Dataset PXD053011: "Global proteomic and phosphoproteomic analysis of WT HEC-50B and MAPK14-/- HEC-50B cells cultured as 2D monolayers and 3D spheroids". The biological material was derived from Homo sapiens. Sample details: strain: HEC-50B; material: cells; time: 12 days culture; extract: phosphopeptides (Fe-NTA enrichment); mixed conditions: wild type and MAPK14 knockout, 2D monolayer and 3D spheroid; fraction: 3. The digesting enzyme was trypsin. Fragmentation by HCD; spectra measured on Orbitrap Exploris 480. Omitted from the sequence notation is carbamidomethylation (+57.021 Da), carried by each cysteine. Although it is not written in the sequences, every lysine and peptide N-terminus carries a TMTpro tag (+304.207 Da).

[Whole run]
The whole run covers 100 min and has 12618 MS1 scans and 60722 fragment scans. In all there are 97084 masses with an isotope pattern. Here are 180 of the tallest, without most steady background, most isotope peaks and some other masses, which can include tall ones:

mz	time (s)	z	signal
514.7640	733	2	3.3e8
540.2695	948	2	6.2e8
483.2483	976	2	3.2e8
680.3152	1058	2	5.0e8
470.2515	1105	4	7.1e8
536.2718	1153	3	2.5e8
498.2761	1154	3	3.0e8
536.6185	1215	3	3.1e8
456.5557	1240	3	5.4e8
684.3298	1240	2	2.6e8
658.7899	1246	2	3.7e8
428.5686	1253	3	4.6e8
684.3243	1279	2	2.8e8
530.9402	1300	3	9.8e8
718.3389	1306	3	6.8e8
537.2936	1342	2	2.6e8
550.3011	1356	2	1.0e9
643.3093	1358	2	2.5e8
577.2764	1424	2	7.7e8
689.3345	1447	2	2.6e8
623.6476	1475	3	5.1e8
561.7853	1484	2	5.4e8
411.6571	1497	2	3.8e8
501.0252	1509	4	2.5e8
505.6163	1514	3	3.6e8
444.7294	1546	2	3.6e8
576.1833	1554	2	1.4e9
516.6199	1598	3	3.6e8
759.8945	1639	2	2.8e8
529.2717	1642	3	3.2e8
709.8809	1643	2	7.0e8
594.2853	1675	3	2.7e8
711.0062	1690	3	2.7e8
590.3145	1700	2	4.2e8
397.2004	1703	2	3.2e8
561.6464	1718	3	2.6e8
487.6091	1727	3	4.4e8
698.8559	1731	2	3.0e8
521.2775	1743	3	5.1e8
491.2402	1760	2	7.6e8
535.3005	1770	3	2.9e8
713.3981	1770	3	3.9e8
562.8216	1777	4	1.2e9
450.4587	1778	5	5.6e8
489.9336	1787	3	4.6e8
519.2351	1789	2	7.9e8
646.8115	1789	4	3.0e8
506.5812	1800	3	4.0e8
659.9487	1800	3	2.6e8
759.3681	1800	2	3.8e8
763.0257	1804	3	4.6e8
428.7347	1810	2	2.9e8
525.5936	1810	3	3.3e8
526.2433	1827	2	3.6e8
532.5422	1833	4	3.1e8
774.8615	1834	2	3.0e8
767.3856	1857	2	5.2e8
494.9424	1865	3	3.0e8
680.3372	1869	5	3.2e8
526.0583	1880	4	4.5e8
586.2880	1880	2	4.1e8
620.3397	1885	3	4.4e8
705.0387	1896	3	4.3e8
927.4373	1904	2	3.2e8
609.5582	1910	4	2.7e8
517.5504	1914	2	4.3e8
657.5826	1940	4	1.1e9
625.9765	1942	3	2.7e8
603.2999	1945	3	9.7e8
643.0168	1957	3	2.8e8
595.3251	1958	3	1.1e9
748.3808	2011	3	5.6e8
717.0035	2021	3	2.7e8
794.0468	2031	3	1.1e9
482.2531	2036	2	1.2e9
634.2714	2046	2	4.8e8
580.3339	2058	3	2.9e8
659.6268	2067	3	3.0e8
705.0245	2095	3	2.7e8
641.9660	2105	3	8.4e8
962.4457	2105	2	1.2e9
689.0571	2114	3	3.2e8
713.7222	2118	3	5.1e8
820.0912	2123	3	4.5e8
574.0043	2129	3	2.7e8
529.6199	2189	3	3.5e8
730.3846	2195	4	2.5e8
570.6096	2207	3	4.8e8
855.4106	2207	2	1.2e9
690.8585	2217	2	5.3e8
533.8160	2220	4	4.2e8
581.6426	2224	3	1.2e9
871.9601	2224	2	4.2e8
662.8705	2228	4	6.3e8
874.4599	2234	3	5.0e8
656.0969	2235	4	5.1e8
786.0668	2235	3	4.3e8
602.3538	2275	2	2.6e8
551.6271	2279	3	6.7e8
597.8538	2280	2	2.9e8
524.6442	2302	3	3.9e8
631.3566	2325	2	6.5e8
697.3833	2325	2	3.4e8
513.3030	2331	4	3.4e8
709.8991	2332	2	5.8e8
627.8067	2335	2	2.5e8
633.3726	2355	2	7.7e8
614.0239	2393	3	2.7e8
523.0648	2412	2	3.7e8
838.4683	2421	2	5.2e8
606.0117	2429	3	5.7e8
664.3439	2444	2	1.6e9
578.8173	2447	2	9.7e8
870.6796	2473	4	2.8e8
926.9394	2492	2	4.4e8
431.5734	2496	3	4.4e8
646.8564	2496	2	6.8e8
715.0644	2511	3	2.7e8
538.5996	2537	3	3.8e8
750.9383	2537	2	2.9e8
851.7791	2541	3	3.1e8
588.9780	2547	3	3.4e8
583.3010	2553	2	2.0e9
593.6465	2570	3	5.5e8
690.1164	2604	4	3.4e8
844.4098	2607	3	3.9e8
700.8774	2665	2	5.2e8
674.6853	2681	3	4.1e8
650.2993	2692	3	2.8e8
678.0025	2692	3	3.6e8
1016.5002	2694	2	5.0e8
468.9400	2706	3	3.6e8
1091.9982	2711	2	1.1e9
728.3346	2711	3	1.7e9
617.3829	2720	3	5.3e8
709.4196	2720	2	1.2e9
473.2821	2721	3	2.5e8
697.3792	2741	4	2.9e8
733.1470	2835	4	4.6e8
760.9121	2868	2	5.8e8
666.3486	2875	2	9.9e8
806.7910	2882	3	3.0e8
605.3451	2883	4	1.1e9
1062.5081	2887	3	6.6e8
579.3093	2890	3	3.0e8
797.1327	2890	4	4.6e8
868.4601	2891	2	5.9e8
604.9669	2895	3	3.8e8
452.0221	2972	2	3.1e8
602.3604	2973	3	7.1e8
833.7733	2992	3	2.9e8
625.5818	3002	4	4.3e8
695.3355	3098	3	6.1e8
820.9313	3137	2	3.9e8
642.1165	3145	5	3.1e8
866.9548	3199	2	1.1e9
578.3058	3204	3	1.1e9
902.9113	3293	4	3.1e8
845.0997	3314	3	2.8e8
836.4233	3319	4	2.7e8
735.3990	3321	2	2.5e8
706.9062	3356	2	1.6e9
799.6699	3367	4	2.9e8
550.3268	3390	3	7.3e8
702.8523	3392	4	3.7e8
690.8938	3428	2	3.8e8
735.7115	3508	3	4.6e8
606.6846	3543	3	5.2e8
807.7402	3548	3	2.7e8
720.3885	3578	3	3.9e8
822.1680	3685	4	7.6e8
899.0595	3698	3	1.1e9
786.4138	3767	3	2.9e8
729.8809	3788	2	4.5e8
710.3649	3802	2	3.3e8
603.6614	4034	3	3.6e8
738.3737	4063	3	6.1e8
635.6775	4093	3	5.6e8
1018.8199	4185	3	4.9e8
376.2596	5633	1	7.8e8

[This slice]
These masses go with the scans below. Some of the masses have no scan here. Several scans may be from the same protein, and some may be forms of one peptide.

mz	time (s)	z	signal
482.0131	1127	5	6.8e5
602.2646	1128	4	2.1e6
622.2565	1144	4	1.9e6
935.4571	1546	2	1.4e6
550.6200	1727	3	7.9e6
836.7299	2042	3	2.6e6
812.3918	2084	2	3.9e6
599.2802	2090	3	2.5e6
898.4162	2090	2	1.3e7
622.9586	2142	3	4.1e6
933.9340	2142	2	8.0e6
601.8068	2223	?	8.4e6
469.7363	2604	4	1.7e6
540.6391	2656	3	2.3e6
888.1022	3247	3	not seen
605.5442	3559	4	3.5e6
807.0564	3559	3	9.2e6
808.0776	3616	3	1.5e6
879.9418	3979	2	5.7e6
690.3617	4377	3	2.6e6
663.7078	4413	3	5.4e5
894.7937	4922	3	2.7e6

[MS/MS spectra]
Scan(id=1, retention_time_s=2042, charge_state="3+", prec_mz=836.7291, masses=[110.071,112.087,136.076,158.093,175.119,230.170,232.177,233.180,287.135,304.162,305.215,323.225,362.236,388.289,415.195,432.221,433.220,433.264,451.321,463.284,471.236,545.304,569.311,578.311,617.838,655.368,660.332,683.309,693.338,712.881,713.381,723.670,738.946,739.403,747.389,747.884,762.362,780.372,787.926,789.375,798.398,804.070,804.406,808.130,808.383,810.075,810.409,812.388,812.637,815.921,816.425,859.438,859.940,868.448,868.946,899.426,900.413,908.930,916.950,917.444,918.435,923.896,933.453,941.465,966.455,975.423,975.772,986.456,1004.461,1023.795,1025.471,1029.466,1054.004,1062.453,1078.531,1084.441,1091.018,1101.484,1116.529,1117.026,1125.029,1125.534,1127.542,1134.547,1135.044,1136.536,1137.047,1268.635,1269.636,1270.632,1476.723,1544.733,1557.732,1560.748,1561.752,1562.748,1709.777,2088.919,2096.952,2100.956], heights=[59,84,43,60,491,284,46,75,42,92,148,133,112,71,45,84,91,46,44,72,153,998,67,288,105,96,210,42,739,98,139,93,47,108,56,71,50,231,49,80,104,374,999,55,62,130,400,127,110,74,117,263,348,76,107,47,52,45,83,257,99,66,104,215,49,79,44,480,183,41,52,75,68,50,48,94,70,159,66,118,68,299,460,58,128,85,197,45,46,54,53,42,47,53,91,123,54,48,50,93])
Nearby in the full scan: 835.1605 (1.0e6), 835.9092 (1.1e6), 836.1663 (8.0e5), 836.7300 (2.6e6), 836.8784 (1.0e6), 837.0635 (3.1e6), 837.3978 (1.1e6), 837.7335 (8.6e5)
Peak identities: {"175.119": "y(1) +R", "304.162": "y(2) +E", "432.221": "y(3) +Q", "545.304": "y(4) +L", "660.332": "y(5) +D", "789.375": "y(6) +E", "1084.441": "y(8) +S(ph)Q", "362.236": "b(1) +G", "463.284": "b(2) +T", "578.311": "b(3) +D", "693.338": "b(4) +D", "780.372": "b(5) +S", "655.368": "b(7)^2 +PK", "712.881": "b(8)^2 +D", "158.093": "y(1)-NH3", "287.135": "y(2)-NH3", "415.195": "y(3)-NH3", "899.426": "y(7)-H2O", "900.413": "y(7)-NH3", "986.456": "y(8)-H3PO4", "1101.484": "y(9)-H3PO4", "815.921": "y(11)-H3PO4^2", "859.438": "y(12)-H3PO4^2", "916.950": "y(13)-H3PO4^2", "762.362": "b(5)-H2O", "747.389": "b(9)-H3PO4^2", "933.453": "b(12)-H3PO4^2", "804.070": "p-H3PO4^3", "812.388": "int PKDS(ph)", "112.087": "R-NH3 immonium", "305.215": "cleaved tag", "713.381": "b(8)^2 iso1", "747.884": "b(9)-H3PO4^2 iso1", "804.406": "p-H3PO4^3 iso1", "816.425": "y(11)-H3PO4^2 iso1", "859.940": "y(12)-H3PO4^2 iso1"}
Assignment: GTDDSPKDS(ph)QEDLQER
Match confidence: 99%
Not ruled out: none
Protein: Transcription elongation factor A protein-like 3 (TCEAL3, Q969E4) (or a close relative)

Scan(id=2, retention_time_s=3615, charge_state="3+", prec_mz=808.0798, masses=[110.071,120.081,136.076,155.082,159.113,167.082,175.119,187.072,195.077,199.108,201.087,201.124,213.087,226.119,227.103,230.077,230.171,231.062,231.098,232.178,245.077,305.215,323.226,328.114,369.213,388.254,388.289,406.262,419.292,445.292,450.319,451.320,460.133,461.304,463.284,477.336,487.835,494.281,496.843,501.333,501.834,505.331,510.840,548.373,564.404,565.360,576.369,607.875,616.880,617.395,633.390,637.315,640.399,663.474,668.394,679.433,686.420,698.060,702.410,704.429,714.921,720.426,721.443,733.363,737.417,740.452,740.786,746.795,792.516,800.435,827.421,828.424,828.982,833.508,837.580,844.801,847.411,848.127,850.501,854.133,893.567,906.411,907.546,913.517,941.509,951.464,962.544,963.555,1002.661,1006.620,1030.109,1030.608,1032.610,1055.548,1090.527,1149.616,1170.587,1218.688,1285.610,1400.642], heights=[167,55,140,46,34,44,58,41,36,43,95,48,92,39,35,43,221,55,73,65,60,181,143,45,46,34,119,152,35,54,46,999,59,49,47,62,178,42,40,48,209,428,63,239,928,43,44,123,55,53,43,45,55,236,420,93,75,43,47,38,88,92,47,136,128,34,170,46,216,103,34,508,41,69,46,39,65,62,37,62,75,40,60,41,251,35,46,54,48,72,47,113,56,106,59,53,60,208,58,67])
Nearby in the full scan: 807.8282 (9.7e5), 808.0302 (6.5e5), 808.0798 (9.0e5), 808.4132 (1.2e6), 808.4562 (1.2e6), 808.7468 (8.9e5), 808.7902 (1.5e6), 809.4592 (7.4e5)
Peak identities: {"451.320": "y(1) +K", "564.404": "y(2) +L", "663.474": "y(3) +V", "792.516": "y(4) +E", "893.567": "y(5) +T", "406.262": "b(1) +T", "505.331": "b(2) +V", "668.394": "b(3) +Y", "828.424": "b(4) +C", "941.509": "b(5) +L", "1055.548": "b(6) +N", "1170.587": "b(7) +D", "1285.610": "b(8) +D", "1400.642": "b(9) +D", "477.336": "a(2)", "640.399": "a(3)", "800.435": "a(4)", "913.517": "a(5)", "213.087": "int ET-H2O", "230.077": "int ND", "231.062": "int DD", "231.098": "int ET", "245.077": "int DE", "460.133": "int NDDD", "136.076": "Y immonium", "305.215": "cleaved tag"}
Assignment: TVYCLNDDDETEVLK
Match confidence: 99%
Not ruled out: none
Protein: X-ray repair cross-complementing protein 5 (XRCC5, P13010)

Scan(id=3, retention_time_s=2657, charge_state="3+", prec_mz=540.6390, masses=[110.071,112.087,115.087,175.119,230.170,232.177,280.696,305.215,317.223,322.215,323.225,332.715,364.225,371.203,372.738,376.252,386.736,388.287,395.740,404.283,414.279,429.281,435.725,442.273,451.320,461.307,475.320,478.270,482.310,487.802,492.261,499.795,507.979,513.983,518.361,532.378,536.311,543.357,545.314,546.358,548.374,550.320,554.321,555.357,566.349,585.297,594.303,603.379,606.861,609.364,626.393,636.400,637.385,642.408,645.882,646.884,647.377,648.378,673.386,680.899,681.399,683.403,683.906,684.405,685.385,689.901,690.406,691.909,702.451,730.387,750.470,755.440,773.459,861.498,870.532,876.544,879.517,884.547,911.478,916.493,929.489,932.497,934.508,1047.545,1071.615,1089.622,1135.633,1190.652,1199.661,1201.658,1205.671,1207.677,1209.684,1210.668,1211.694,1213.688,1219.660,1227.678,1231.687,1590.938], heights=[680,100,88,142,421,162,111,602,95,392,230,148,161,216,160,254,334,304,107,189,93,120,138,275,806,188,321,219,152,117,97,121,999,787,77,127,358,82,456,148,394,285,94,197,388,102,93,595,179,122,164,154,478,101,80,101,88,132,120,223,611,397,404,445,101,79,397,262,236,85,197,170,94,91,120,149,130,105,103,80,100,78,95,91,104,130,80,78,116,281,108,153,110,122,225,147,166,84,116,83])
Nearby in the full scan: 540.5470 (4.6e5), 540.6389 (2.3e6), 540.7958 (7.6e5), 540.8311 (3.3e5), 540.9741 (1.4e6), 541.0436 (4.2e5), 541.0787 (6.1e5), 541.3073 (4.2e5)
Peak identities: {"451.320": "y(1) +K", "566.349": "y(2) +D", "637.385": "y(3) +A", "750.470": "y(4) +L", "879.517": "y(5) +E", "404.283": "b(1) +V", "280.696": "b(2)^2 +R", "371.203": "b(3)^2 +T(ph)", "435.725": "b(4)^2 +E", "492.261": "b(5)^2 +L", "585.297": "b(7)^2 +AD", "861.498": "y(5)-H2O", "543.357": "b(2)-NH3", "322.215": "b(3)-H3PO4^2", "386.736": "b(4)-H3PO4^2", "1071.615": "b(7)-H3PO4", "536.311": "b(7)-H3PO4^2", "507.979": "p-H3PO4^3", "112.087": "R-NH3 immonium", "305.215": "cleaved tag"}
Assignment: VRT(ph)ELADK
Match confidence: 99%
Not ruled out: none
Protein: Myosin-9 (MYH9, P35579)

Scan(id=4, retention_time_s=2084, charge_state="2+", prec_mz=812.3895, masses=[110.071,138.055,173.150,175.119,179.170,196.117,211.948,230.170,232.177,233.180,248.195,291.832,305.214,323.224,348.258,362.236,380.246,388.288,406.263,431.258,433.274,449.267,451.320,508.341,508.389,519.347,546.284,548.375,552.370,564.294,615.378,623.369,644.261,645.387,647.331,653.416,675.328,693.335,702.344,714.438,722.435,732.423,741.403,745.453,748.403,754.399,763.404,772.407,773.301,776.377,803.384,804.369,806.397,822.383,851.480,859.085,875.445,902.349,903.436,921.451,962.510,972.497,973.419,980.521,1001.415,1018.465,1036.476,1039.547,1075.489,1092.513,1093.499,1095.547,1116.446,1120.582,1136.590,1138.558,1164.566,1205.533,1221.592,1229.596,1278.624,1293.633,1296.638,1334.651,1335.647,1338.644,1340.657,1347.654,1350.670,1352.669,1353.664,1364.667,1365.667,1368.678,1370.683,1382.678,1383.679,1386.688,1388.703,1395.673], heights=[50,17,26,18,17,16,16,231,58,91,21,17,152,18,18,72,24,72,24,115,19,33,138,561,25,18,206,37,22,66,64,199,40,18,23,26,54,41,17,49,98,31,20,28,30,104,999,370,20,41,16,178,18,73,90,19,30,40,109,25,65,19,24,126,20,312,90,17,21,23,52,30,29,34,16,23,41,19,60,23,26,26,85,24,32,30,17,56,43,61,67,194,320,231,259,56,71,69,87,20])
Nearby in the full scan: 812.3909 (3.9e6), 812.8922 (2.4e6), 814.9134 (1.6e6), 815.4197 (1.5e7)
Peak identities: {"451.320": "y(1) +K", "508.341": "y(2) +G", "623.369": "y(3) +D", "722.435": "y(4) +V", "851.480": "y(5) +E", "980.521": "y(6) +E", "1095.547": "y(7) +D", "362.236": "b(1) +G", "644.261": "b(3) +S(ph)D", "773.301": "b(4) +E", "902.349": "b(5) +E", "1001.415": "b(6) +V", "1116.446": "b(7) +D", "962.510": "y(6)-H2O", "1164.566": "y(8)-H3PO4", "431.258": "b(2)-H3PO4", "546.284": "b(3)-H3PO4", "675.328": "b(4)-H3PO4", "804.369": "b(5)-H3PO4", "903.436": "b(6)-H3PO4", "1018.465": "b(7)-H3PO4", "1075.489": "b(8)-H3PO4", "973.419": "a(6)", "763.404": "p-H3PO4^2", "803.384": "p-H2O^2", "305.214": "cleaved tag"}
Assignment: GS(ph)DEEVDGK
Match confidence: 99%
Not ruled out: none
Protein: Myosin-9 (MYH9, P35579)

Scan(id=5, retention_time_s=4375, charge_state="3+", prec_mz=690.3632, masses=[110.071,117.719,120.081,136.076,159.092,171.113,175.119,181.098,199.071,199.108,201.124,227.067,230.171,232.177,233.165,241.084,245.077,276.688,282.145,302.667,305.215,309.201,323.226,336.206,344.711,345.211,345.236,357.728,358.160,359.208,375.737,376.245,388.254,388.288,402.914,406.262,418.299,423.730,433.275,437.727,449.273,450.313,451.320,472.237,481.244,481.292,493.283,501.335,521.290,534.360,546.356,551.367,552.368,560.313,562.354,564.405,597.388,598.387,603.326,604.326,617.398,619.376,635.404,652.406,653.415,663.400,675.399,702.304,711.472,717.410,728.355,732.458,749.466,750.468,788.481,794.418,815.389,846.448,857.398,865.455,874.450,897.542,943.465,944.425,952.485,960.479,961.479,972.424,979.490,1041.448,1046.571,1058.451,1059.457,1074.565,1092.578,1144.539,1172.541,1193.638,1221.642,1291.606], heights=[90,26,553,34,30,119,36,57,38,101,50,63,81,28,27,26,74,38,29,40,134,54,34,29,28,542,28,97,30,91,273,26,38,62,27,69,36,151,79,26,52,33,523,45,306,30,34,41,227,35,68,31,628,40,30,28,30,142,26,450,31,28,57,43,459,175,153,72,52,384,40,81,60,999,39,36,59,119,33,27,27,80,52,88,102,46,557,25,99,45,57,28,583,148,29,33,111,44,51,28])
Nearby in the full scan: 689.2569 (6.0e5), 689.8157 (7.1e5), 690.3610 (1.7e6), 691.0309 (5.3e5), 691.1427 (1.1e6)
Peak identities: {"451.320": "y(1) +K", "552.368": "y(2) +T", "276.688": "y(2)^2", "653.415": "y(3) +T", "750.468": "y(4) +P", "375.737": "y(4)^2", "897.542": "y(5) +F", "449.273": "y(5)^2", "406.262": "b(1) +T", "521.290": "b(2) +D", "702.304": "b(3) +T(ph)", "815.389": "b(4) +L", "944.425": "b(5) +E", "1059.457": "b(6) +D", "1172.541": "b(7) +L", "534.360": "y(2)-H2O", "635.404": "y(3)-H2O", "732.458": "y(4)-H2O", "604.326": "b(3)-H3PO4", "717.410": "b(4)-H3PO4", "846.448": "b(5)-H3PO4", "961.479": "b(6)-H3PO4", "1041.448": "b(6)-H2O", "1074.565": "b(7)-H3PO4", "1221.642": "b(8)-H3PO4", "1144.539": "a(7)", "171.113": "int PT-CO", "181.098": "int PT-H2O", "199.108": "int PT", "227.067": "int ED-H2O", "245.077": "int ED", "358.160": "int LED", "120.081": "F immonium", "305.215": "cleaved tag"}
Assignment: TDT(ph)LEDLFPTTK
Match confidence: 99%
Not ruled out: none
Protein: X-ray repair cross-complementing protein 5 (XRCC5, P13010)

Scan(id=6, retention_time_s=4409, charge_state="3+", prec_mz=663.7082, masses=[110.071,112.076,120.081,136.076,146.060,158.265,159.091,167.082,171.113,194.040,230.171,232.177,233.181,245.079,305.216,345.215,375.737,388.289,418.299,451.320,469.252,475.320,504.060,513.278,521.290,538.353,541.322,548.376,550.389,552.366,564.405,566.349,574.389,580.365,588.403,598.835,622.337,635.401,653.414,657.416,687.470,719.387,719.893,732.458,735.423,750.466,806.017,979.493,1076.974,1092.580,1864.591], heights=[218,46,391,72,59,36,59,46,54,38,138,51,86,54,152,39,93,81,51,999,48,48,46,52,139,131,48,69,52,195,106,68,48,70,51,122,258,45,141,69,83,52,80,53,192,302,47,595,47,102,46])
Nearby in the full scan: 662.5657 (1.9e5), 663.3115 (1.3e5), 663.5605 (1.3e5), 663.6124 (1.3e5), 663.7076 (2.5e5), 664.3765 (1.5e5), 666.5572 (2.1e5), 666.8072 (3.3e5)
Against scan 5, this peptide measures about 79.97 Da lighter. The peaks in common include scan 5's b(2), y(1), y(2), y(3), y(4) and y(4)^2. Shifted by that mass: scan 5's b(3) to 622.337, b(4) to 735.423, b(6) to 979.493, b(7) to 1092.580.
Peak identities: {"451.320": "y(1) +K", "552.366": "y(2) +T", "653.414": "y(3) +T", "750.466": "y(4) +P", "375.737": "y(4)^2", "521.290": "b(2) +TD", "622.337": "b(3) +T", "735.423": "b(4) +L", "979.493": "b(6) +ED", "1092.580": "b(7) +L", "635.401": "y(3)-H2O", "732.458": "y(4)-H2O", "245.079": "int ED", "120.081": "F immonium", "305.216": "cleaved tag"}
Assignment: TDTLEDLFPTTK
Match confidence: 99%
Not ruled out: none
Protein: X-ray repair cross-complementing protein 5 (XRCC5, P13010)

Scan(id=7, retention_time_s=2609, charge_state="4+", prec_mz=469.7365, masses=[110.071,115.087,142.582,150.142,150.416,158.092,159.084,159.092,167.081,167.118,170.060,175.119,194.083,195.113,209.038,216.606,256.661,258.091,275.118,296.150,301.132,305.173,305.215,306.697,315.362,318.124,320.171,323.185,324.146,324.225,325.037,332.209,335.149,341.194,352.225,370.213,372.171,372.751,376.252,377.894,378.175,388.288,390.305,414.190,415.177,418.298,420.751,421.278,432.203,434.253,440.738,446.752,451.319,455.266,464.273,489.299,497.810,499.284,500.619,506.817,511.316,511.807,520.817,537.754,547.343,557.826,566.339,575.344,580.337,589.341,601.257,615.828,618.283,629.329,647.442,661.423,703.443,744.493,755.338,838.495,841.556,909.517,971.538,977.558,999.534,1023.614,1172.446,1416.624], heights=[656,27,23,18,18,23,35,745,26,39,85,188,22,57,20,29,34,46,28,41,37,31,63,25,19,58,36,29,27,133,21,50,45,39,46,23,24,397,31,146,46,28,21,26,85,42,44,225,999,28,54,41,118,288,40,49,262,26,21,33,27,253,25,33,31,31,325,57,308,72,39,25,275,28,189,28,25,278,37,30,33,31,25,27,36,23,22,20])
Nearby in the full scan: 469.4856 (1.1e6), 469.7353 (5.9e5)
Peak identities: {"175.119": "y(1) +R", "335.149": "y(2) +C", "432.203": "y(3) +P", "216.606": "y(3)^2", "618.283": "y(4) +W", "755.338": "y(5) +H", "378.175": "y(5)^2", "418.298": "b(1) +I", "547.343": "b(2) +E", "703.443": "b(3) +R", "352.225": "b(3)^2", "420.751": "b(4)^2 +H", "629.329": "b(7)^2 +S(ph)IH", "158.092": "y(1)-NH3", "318.124": "y(2)-NH3", "414.190": "y(3)-H2O", "415.177": "y(3)-NH3", "601.257": "y(4)-NH3", "301.132": "y(4)-NH3^2", "537.754": "y(8)-H3PO4^2", "909.517": "b(5)-H3PO4", "455.266": "b(5)-H3PO4^2", "511.807": "b(6)-H3PO4^2", "580.337": "b(7)-H3PO4^2", "390.305": "a(1)", "258.091": "int PC", "296.150": "int HW-CO", "324.146": "int HW", "110.071": "H immonium", "159.092": "W immonium", "305.215": "cleaved tag"}
Assignment: IERHS(ph)IHWPCR at M+1
Match confidence: 99%
Not ruled out: none
Protein: X-ray repair cross-complementing protein 5 (XRCC5, P13010)

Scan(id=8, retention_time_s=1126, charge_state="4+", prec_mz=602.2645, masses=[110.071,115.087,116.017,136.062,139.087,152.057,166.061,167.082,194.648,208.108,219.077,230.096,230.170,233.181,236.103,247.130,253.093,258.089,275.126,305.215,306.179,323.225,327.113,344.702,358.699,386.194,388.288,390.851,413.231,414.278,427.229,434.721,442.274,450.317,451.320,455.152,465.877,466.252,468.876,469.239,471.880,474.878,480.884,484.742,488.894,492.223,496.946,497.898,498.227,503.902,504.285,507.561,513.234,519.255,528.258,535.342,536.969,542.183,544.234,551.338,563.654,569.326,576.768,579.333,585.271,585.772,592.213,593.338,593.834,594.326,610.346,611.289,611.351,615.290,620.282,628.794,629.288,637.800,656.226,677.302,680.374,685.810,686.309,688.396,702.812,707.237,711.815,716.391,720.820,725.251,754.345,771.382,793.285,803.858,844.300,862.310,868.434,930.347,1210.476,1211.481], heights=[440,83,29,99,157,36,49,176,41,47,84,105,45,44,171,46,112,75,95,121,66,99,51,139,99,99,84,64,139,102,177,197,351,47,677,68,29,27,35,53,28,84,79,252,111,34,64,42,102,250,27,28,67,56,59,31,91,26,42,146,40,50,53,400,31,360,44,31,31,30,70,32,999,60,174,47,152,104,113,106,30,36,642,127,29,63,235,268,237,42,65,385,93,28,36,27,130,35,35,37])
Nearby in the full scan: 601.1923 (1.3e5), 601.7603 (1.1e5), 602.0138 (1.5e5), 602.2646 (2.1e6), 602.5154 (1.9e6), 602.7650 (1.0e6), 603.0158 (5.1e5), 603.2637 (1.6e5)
Peak identities: {"451.320": "y(1) +K", "611.351": "y(2) +C", "306.179": "y(2)^2", "771.382": "y(3) +C", "386.194": "y(3)^2", "868.434": "y(4) +P", "434.721": "y(4)^2", "442.274": "b(1) +H", "579.333": "b(2) +H", "716.391": "b(3) +H", "358.699": "b(3)^2", "427.229": "b(4)^2 +H", "484.742": "b(5)^2 +D", "528.258": "b(6)^2 +S", "585.772": "b(7)^2 +D", "390.851": "b(7)^3", "629.288": "b(8)^2 +S", "686.309": "b(9)^2 +N", "593.338": "y(2)-H2O", "594.326": "y(2)-NH3", "519.255": "b(6)-H2O^2", "576.768": "b(7)-H2O^2", "620.282": "b(8)-H2O^2", "677.302": "b(9)-H2O^2", "720.820": "b(10)-H3PO4^2", "414.278": "a(1)", "551.338": "a(2)", "688.396": "a(3)", "230.096": "int PC-CO", "247.130": "int HH-CO", "253.093": "int HD", "258.089": "int PC", "275.126": "int HH", "455.152": "int HDSD", "110.071": "H immonium", "305.215": "cleaved tag"}
Assignment: HHHHDSDSNS(ph)PCCK
Match confidence: 85%
Not ruled out: HHHHDSDS(ph)NSPCCK, 10%
Same sequence; the site is what is uncertain.
Protein: Multiple myeloma tumor-associated protein 2 (MMTAG2, Q9BU76)

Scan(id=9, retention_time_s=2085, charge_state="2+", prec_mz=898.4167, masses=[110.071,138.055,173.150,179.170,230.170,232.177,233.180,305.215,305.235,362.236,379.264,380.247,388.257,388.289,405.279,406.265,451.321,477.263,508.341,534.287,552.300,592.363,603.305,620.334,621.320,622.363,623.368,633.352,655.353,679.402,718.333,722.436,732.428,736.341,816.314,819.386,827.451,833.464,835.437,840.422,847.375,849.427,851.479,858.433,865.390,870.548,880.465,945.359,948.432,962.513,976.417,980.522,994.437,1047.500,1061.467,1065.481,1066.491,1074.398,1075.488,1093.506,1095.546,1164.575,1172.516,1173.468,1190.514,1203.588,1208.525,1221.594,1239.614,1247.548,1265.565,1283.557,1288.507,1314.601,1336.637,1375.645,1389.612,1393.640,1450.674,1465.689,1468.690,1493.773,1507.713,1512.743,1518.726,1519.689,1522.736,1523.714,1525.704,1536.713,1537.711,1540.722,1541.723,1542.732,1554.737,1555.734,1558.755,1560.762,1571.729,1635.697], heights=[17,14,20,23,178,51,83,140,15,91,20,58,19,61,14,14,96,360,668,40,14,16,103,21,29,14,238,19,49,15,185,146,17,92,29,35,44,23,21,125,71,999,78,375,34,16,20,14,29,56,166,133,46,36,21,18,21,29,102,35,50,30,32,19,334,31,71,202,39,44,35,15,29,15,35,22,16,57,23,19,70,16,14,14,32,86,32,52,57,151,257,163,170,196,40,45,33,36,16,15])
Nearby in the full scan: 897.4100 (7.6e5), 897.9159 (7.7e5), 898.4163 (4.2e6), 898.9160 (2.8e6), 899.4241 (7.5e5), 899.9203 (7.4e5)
Compared with scan 4, the neutral mass is about 172.05 Da heavier. Shared peaks include scan 4's b(1), y(1), y(2), y(3), y(4), y(5), y(6) and y(7). Moved by the same mass: that scan's b(3) to 816.314 (b(5) here), b(4) to 945.359 (b(6) here), b(5) to 1074.398 (b(7) here), b(6) to 1173.468 (b(8) here).
Peak identities: {"451.321": "y(1) +K", "508.341": "y(2) +G", "623.368": "y(3) +D", "722.436": "y(4) +V", "851.479": "y(5) +E", "980.522": "y(6) +E", "1095.546": "y(7) +D", "362.236": "b(1) +G", "477.263": "b(2) +D", "534.287": "b(3) +G", "816.314": "b(5) +S(ph)D", "945.359": "b(6) +E", "1074.398": "b(7) +E", "1173.468": "b(8) +V", "833.464": "y(5)-H2O", "962.513": "y(6)-H2O", "1164.575": "y(8)-H3PO4", "1221.594": "y(9)-H3PO4", "603.305": "b(4)-H3PO4", "718.333": "b(5)-H3PO4", "847.375": "b(6)-H3PO4", "976.417": "b(7)-H3PO4", "1075.488": "b(8)-H3PO4", "1190.514": "b(9)-H3PO4", "1247.548": "b(10)-H3PO4", "849.427": "p-H3PO4^2", "305.215": "cleaved tag"}
Assignment: GDGS(ph)DEEVDGK
Match confidence: 99%
Not ruled out: none
Protein: Myosin-9 (MYH9, P35579)

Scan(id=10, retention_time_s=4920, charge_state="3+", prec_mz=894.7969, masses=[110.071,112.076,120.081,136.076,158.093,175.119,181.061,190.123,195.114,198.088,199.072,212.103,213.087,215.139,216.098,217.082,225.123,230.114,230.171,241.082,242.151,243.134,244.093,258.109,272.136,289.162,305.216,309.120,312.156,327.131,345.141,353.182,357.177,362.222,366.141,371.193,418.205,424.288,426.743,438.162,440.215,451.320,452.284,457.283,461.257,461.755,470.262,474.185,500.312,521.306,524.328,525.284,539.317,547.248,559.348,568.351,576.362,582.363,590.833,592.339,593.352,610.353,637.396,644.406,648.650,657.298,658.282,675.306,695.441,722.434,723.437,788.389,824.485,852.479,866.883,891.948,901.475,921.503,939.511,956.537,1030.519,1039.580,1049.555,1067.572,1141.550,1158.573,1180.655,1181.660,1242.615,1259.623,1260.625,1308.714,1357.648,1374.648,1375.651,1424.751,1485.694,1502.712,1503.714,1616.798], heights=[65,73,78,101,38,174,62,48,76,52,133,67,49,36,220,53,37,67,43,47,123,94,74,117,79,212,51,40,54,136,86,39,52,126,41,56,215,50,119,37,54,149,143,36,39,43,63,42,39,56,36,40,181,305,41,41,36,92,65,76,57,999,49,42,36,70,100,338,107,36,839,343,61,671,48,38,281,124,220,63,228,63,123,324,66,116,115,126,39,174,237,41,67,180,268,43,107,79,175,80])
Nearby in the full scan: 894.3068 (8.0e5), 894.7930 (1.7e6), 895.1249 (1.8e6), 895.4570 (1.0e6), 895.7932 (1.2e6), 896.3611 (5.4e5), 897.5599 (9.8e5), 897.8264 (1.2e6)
Peak identities: {"175.119": "y(1) +R", "289.162": "y(2) +N", "418.205": "y(3) +E", "547.248": "y(4) +E", "675.306": "y(5) +Q", "788.389": "y(6) +L", "901.475": "y(7) +L", "1030.519": "y(8) +E", "1158.573": "y(9) +Q", "1259.623": "y(10) +T", "1374.648": "y(11) +D", "1502.712": "y(12) +Q", "452.284": "b(1) +F", "539.317": "b(2) +S", "610.353": "b(3) +A", "723.437": "b(4) +L", "852.479": "b(5) +E", "939.511": "b(6) +S", "1067.572": "b(7) +Q", "1180.655": "b(8) +L", "1308.714": "b(9) +Q", "158.093": "y(1)-NH3", "272.136": "y(2)-NH3", "657.298": "y(5)-H2O", "658.282": "y(5)-NH3", "1141.550": "y(9)-NH3", "1485.694": "y(12)-NH3", "521.306": "b(2)-H2O", "592.339": "b(3)-H2O", "921.503": "b(6)-H2O", "1049.555": "b(7)-H2O", "424.288": "a(1)", "582.363": "a(3)", "695.441": "a(4)", "824.485": "a(5)", "1039.580": "a(7)", "198.088": "int SQ-H2O", "199.072": "int ES-H2O", "212.103": "int TQ-H2O", "215.139": "int LE-CO", "216.098": "int SQ", "217.082": "int ES", "225.123": "int LE-H2O", "230.114": "int TQ", "242.151": "int QL", "243.134": "int LE", "244.093": "int QD", "258.109": "int QE", "327.131": "int ESQ-H2O", "345.141": "int ESQ", "353.182": "int QEL-H2O", "357.177": "int LQD", "371.193": "int QEL", "474.185": "int DTQE", "120.081": "F immonium", "305.216": "cleaved tag", "1181.660": "b(8) iso1", "1260.625": "y(10) iso1", "1375.651": "y(11) iso1"}
Assignment: FSALESQLQDTQELLQEENR
Match confidence: 90%
Not ruled out: none
Protein: Myosin-9 (MYH9, P35579)

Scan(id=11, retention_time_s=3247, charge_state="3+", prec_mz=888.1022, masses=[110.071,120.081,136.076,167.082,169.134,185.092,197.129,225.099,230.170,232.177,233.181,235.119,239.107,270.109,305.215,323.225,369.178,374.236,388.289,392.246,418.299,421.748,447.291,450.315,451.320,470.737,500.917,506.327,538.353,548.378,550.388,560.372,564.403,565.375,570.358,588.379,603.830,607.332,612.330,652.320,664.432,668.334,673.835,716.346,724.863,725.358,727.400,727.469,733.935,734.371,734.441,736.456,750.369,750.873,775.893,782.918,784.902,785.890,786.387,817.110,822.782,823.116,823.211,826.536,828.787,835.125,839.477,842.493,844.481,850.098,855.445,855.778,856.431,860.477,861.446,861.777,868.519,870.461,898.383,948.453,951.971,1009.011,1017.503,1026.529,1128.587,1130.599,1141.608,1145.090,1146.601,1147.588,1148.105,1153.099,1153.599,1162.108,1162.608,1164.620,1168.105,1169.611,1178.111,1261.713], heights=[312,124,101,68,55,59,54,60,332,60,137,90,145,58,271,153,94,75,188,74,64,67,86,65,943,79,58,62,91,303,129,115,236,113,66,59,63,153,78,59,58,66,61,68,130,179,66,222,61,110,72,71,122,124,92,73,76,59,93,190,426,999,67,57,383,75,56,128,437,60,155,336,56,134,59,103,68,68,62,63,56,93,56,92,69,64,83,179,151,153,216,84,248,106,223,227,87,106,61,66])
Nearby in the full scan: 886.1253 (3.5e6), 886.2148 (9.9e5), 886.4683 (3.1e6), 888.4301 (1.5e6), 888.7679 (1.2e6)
Peak identities: {"451.320": "y(1) +K", "564.403": "y(2) +L", "727.469": "y(3) +Y", "826.536": "y(4) +V", "392.246": "b(1) +S", "470.737": "b(5)-H3PO4^2", "652.320": "b(8)-H3PO4^2", "716.346": "b(10)-H3PO4^2", "855.445": "p-H3PO4^3", "110.071": "H immonium", "120.081": "F immonium", "136.076": "Y immonium", "305.215": "cleaved tag", "855.778": "p-H3PO4^3 iso1"}
Assignment: SRS(ph)RS(ph)PHEAGFCVYLK
Match confidence: 70%
Not ruled out: S(ph)RSRS(ph)PHEAGFCVYLK, 20%; S(ph)RS(ph)RSPHEAGFCVYLK, 5%
Same sequence; the site is what is uncertain.
Protein: RNA-binding protein 12 (RBM12, Q9NTZ6)

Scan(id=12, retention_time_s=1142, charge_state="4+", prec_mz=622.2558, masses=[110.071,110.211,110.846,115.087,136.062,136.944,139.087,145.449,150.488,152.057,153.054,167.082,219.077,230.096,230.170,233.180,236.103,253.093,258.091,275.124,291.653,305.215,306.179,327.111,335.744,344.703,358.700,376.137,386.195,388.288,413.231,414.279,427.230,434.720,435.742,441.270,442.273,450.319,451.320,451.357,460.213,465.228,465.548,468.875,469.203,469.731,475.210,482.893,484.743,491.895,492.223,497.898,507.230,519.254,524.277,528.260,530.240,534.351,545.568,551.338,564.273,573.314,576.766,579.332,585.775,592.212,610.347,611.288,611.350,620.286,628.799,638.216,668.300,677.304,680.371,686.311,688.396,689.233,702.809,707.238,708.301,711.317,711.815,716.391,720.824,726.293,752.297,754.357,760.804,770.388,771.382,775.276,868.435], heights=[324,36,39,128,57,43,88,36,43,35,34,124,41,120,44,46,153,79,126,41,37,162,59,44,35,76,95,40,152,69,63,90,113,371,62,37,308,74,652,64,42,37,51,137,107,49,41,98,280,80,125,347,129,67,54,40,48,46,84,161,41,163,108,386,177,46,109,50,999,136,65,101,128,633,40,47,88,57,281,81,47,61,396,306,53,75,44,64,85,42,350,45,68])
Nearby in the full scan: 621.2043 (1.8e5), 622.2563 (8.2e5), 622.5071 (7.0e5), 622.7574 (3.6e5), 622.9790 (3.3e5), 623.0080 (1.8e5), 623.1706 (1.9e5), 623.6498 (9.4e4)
Compared with scan 8, the neutral mass is about 79.97 Da heavier. Shared peaks include scan 8's b(7)^2, y(1), y(2), y(2)^2, y(3), y(3)^2, y(4) and y(4)^2. Shifted by that mass, divided by the ion's charge: scan 8's b(9)^2 to 726.293.
Peak identities: {"451.320": "y(1) +K", "611.350": "y(2) +C", "306.179": "y(2)^2", "771.382": "y(3) +C", "386.195": "y(3)^2", "868.435": "y(4) +P", "434.720": "y(4)^2", "442.273": "b(1) +H", "579.332": "b(2) +H", "716.391": "b(3) +H", "358.700": "b(3)^2", "427.230": "b(4)^2 +H", "484.743": "b(5)^2 +D", "528.260": "b(6)^2 +S", "585.775": "b(7)^2 +D", "726.293": "b(9)^2 +S(ph)N", "754.357": "y(3)-NH3", "519.254": "b(6)-H2O^2", "576.766": "b(7)-H2O^2", "620.286": "b(8)-H3PO4^2", "677.304": "b(9)-H3PO4^2", "760.804": "b(10)-H3PO4^2", "414.279": "a(1)", "551.338": "a(2)", "688.396": "a(3)", "230.096": "int PC-CO", "253.093": "int HD", "258.091": "int PC", "275.124": "int HH", "110.071": "H immonium", "305.215": "cleaved tag"}
Assignment: HHHHDSDS(ph)NS(ph)PCCK
Match confidence: 55%
Not ruled out: HHHHDS(ph)DSNS(ph)PCCK, 40%
Same sequence; the site is what is uncertain.
Protein: Multiple myeloma tumor-associated protein 2 (MMTAG2, Q9BU76)

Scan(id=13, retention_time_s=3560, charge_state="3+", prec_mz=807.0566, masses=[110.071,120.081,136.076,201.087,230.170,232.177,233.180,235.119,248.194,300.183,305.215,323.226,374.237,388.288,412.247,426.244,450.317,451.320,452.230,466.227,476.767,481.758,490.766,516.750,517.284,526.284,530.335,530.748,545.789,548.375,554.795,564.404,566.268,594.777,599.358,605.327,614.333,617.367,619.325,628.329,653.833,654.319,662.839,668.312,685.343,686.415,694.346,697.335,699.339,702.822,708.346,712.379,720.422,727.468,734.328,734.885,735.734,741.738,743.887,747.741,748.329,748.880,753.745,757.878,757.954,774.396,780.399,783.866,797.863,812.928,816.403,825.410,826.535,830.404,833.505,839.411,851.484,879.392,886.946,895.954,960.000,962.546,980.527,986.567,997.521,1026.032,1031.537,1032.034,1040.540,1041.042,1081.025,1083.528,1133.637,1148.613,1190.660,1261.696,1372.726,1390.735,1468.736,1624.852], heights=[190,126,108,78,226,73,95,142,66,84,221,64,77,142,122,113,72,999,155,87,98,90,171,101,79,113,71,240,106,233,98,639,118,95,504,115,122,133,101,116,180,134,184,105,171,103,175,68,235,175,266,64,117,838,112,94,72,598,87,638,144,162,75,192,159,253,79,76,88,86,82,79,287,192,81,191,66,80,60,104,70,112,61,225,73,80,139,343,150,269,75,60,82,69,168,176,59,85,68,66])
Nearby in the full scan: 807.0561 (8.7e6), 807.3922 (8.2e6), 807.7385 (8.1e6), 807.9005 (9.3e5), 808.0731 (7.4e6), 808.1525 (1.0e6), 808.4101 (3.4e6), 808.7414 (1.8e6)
Peak identities: {"451.320": "y(1) +K", "564.404": "y(2) +L", "727.468": "y(3) +Y", "826.535": "y(4) +V", "986.567": "y(5) +C", "1133.637": "y(6) +F", "1190.660": "y(7) +G", "1261.696": "y(8) +A", "1390.735": "y(9) +E", "1624.852": "y(11) +PH", "812.928": "y(11)^2", "1372.726": "y(9)-H2O", "530.335": "b(2)-H3PO4", "697.335": "b(3)-H3PO4", "466.227": "b(5)-H3PO4^2", "530.748": "b(6)-H3PO4^2", "566.268": "b(7)-H3PO4^2", "594.777": "b(8)-H3PO4^2", "668.312": "b(9)-H3PO4^2", "748.329": "b(10)-H3PO4^2", "797.863": "b(11)-H3PO4^2", "879.392": "b(12)-H3PO4^2", "774.396": "p-H3PO4^3", "110.071": "H immonium", "120.081": "F immonium", "136.076": "Y immonium", "305.215": "cleaved tag"}
Assignment: S(ph)RS(ph)PHEAGFCVYLK
Match confidence: 99%
Not ruled out: none
Protein: RNA-binding protein 12 (RBM12, Q9NTZ6)

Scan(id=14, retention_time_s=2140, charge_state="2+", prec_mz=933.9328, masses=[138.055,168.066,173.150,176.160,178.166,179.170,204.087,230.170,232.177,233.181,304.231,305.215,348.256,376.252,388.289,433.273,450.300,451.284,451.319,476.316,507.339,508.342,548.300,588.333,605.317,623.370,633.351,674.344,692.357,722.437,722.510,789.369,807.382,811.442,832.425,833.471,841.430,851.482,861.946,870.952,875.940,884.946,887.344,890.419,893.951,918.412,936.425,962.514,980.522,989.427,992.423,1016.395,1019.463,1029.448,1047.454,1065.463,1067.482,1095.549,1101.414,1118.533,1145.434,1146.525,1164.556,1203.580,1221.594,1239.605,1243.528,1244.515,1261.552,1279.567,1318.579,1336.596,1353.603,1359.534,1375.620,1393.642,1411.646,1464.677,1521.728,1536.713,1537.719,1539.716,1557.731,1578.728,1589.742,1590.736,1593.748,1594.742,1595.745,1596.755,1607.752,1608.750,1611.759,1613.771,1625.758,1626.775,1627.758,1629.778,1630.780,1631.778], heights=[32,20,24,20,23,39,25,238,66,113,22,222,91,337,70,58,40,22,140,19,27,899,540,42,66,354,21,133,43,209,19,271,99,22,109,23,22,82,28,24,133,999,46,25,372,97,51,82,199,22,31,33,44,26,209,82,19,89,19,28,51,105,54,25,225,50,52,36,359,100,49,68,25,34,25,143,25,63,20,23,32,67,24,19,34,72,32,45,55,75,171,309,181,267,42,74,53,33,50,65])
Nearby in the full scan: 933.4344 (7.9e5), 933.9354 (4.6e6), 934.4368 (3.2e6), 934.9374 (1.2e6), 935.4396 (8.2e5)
Relative to scan 9, the neutral mass is about 71.03 Da heavier. The peaks in common include scan 9's y(1), y(2), y(3), y(4), y(5), y(6) and y(7). Moved by the same mass: scan 9's b(1) to 433.273 (b(2) here), b(2) to 548.300 (b(3) here), b(3) to 605.317 (b(4) here), b(5) to 887.344 (b(6) here), b(6) to 1016.395 (b(7) here).
Peak identities: {"451.319": "y(1) +K", "508.342": "y(2) +G", "623.370": "y(3) +D", "722.437": "y(4) +V", "851.482": "y(5) +E", "980.522": "y(6) +E", "1095.549": "y(7) +D", "376.252": "b(1) +A", "433.273": "b(2) +G", "548.300": "b(3) +D", "605.317": "b(4) +G", "887.344": "b(6) +S(ph)D", "1016.395": "b(7) +E", "1145.434": "b(8) +E", "1359.534": "b(10) +VD", "833.471": "y(5)-H2O", "962.514": "y(6)-H2O", "1221.594": "y(9)-H3PO4", "1393.642": "y(11)-H3PO4", "674.344": "b(5)-H3PO4", "789.369": "b(6)-H3PO4", "918.412": "b(7)-H3PO4", "1047.454": "b(8)-H3PO4", "1146.525": "b(9)-H3PO4", "1261.552": "b(10)-H3PO4", "1318.579": "b(11)-H3PO4", "348.256": "a(1)", "884.946": "p-H3PO4^2", "305.215": "cleaved tag"}
Assignment: AGDGS(ph)DEEVDGK
Match confidence: 99%
Not ruled out: none
Protein: Myosin-9 (MYH9, P35579)

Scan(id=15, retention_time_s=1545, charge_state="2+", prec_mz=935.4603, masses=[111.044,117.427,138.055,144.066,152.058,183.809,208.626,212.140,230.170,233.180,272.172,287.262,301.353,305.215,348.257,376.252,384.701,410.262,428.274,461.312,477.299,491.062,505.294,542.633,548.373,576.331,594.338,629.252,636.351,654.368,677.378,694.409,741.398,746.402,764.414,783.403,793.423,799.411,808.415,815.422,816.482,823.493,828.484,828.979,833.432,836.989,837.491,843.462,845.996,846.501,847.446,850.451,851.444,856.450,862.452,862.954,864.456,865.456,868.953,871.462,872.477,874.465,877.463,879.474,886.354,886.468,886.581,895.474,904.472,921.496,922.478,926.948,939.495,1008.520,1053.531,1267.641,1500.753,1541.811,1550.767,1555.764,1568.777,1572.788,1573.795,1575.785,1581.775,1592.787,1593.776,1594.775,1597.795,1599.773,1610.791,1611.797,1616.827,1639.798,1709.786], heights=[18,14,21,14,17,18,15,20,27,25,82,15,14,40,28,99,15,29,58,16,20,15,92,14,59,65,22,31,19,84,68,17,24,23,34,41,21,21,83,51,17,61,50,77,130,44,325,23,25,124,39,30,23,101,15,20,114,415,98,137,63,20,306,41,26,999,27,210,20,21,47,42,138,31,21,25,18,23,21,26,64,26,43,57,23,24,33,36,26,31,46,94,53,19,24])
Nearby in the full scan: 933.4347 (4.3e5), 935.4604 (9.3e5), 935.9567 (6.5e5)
Peak identities: {"272.172": "y(2) +PR", "428.274": "y(3) +R", "654.368": "y(5) +PE", "741.398": "y(6) +S", "939.495": "y(8) +PT", "376.252": "b(1) +A", "505.294": "b(2) +E", "576.331": "b(3) +A", "677.378": "b(4) +T", "764.414": "b(5) +S", "410.262": "y(3)-H2O", "636.351": "y(5)-H2O", "921.496": "y(8)-H2O", "922.478": "y(8)-NH3", "1008.520": "y(9)-H3PO4", "1267.641": "y(12)-H3PO4", "746.402": "b(5)-H2O", "833.432": "b(6)-H3PO4", "1500.753": "b(12)-H3PO4", "1597.795": "b(13)-H3PO4", "799.411": "b(13)-H3PO4^2", "348.257": "a(1)", "477.299": "a(2)", "886.468": "p-H3PO4^2", "926.948": "p-NH3^2", "305.215": "cleaved tag"}
Assignment: AEATSS(ph)PTSPERPR
Match confidence: 95%
Not ruled out: none
Protein: Multiple myeloma tumor-associated protein 2 (MMTAG2, Q9BU76)

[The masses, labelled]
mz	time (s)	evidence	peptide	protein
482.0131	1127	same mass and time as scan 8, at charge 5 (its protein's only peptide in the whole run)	HHHHDSDSNS(ph)PCCK (site uncertain)	MMTAG2 (rests on one peptide)
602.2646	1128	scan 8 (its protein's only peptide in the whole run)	HHHHDSDSNS(ph)PCCK (site uncertain)	MMTAG2 (rests on one peptide)
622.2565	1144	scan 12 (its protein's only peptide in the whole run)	HHHHDSDS(ph)NS(ph)PCCK (site uncertain)	MMTAG2 (rests on one peptide)
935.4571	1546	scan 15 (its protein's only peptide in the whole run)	AEATSS(ph)PTSPERPR	MMTAG2 (rests on one peptide)
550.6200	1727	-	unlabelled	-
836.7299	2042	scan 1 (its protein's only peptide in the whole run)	GTDDSPKDS(ph)QEDLQER	TCEAL3 (or a close relative) (rests on one peptide)
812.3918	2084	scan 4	GS(ph)DEEVDGK	MYH9
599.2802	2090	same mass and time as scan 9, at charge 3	GDGS(ph)DEEVDGK	MYH9
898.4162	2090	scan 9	GDGS(ph)DEEVDGK	MYH9
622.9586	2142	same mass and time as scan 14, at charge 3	AGDGS(ph)DEEVDGK	MYH9
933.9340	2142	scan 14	AGDGS(ph)DEEVDGK	MYH9
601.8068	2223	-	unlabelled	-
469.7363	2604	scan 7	IERHS(ph)IHWPCR at M+1	XRCC5
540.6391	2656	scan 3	VRT(ph)ELADK	MYH9
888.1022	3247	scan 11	SRS(ph)RS(ph)PHEAGFCVYLK (site uncertain)	RBM12
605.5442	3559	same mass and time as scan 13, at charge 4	S(ph)RS(ph)PHEAGFCVYLK	RBM12
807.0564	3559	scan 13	S(ph)RS(ph)PHEAGFCVYLK	RBM12
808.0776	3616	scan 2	TVYCLNDDDETEVLK	XRCC5
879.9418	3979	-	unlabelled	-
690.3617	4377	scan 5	TDT(ph)LEDLFPTTK	XRCC5
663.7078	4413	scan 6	TDTLEDLFPTTK	XRCC5
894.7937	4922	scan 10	FSALESQLQDTQELLQEENR	MYH9

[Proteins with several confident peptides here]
- Scans 2, 5, 6 and 7: 3 peptides of X-ray repair cross-complementing protein 5 (XRCC5, P13010). These scans cover residues 240-250, 293-307 and 470-481 of its 732 residues.
- Scans 3, 4, 9, 10 and 14: 5 peptides of Myosin-9 (MYH9, P35579). These scans cover residues 1267-1274, 1303-1322 and 1939-1950 of its 1960 residues.
- Scans 8, 12 and 15: 2 peptides of Multiple myeloma tumor-associated protein 2 (MMTAG2, Q9BU76). These scans cover residues 212-239 of its 263 residues.
- Scans 11 and 13: 2 peptides of RNA-binding protein 12 (RBM12, Q9NTZ6). These scans cover residues 420-435 of its 932 residues.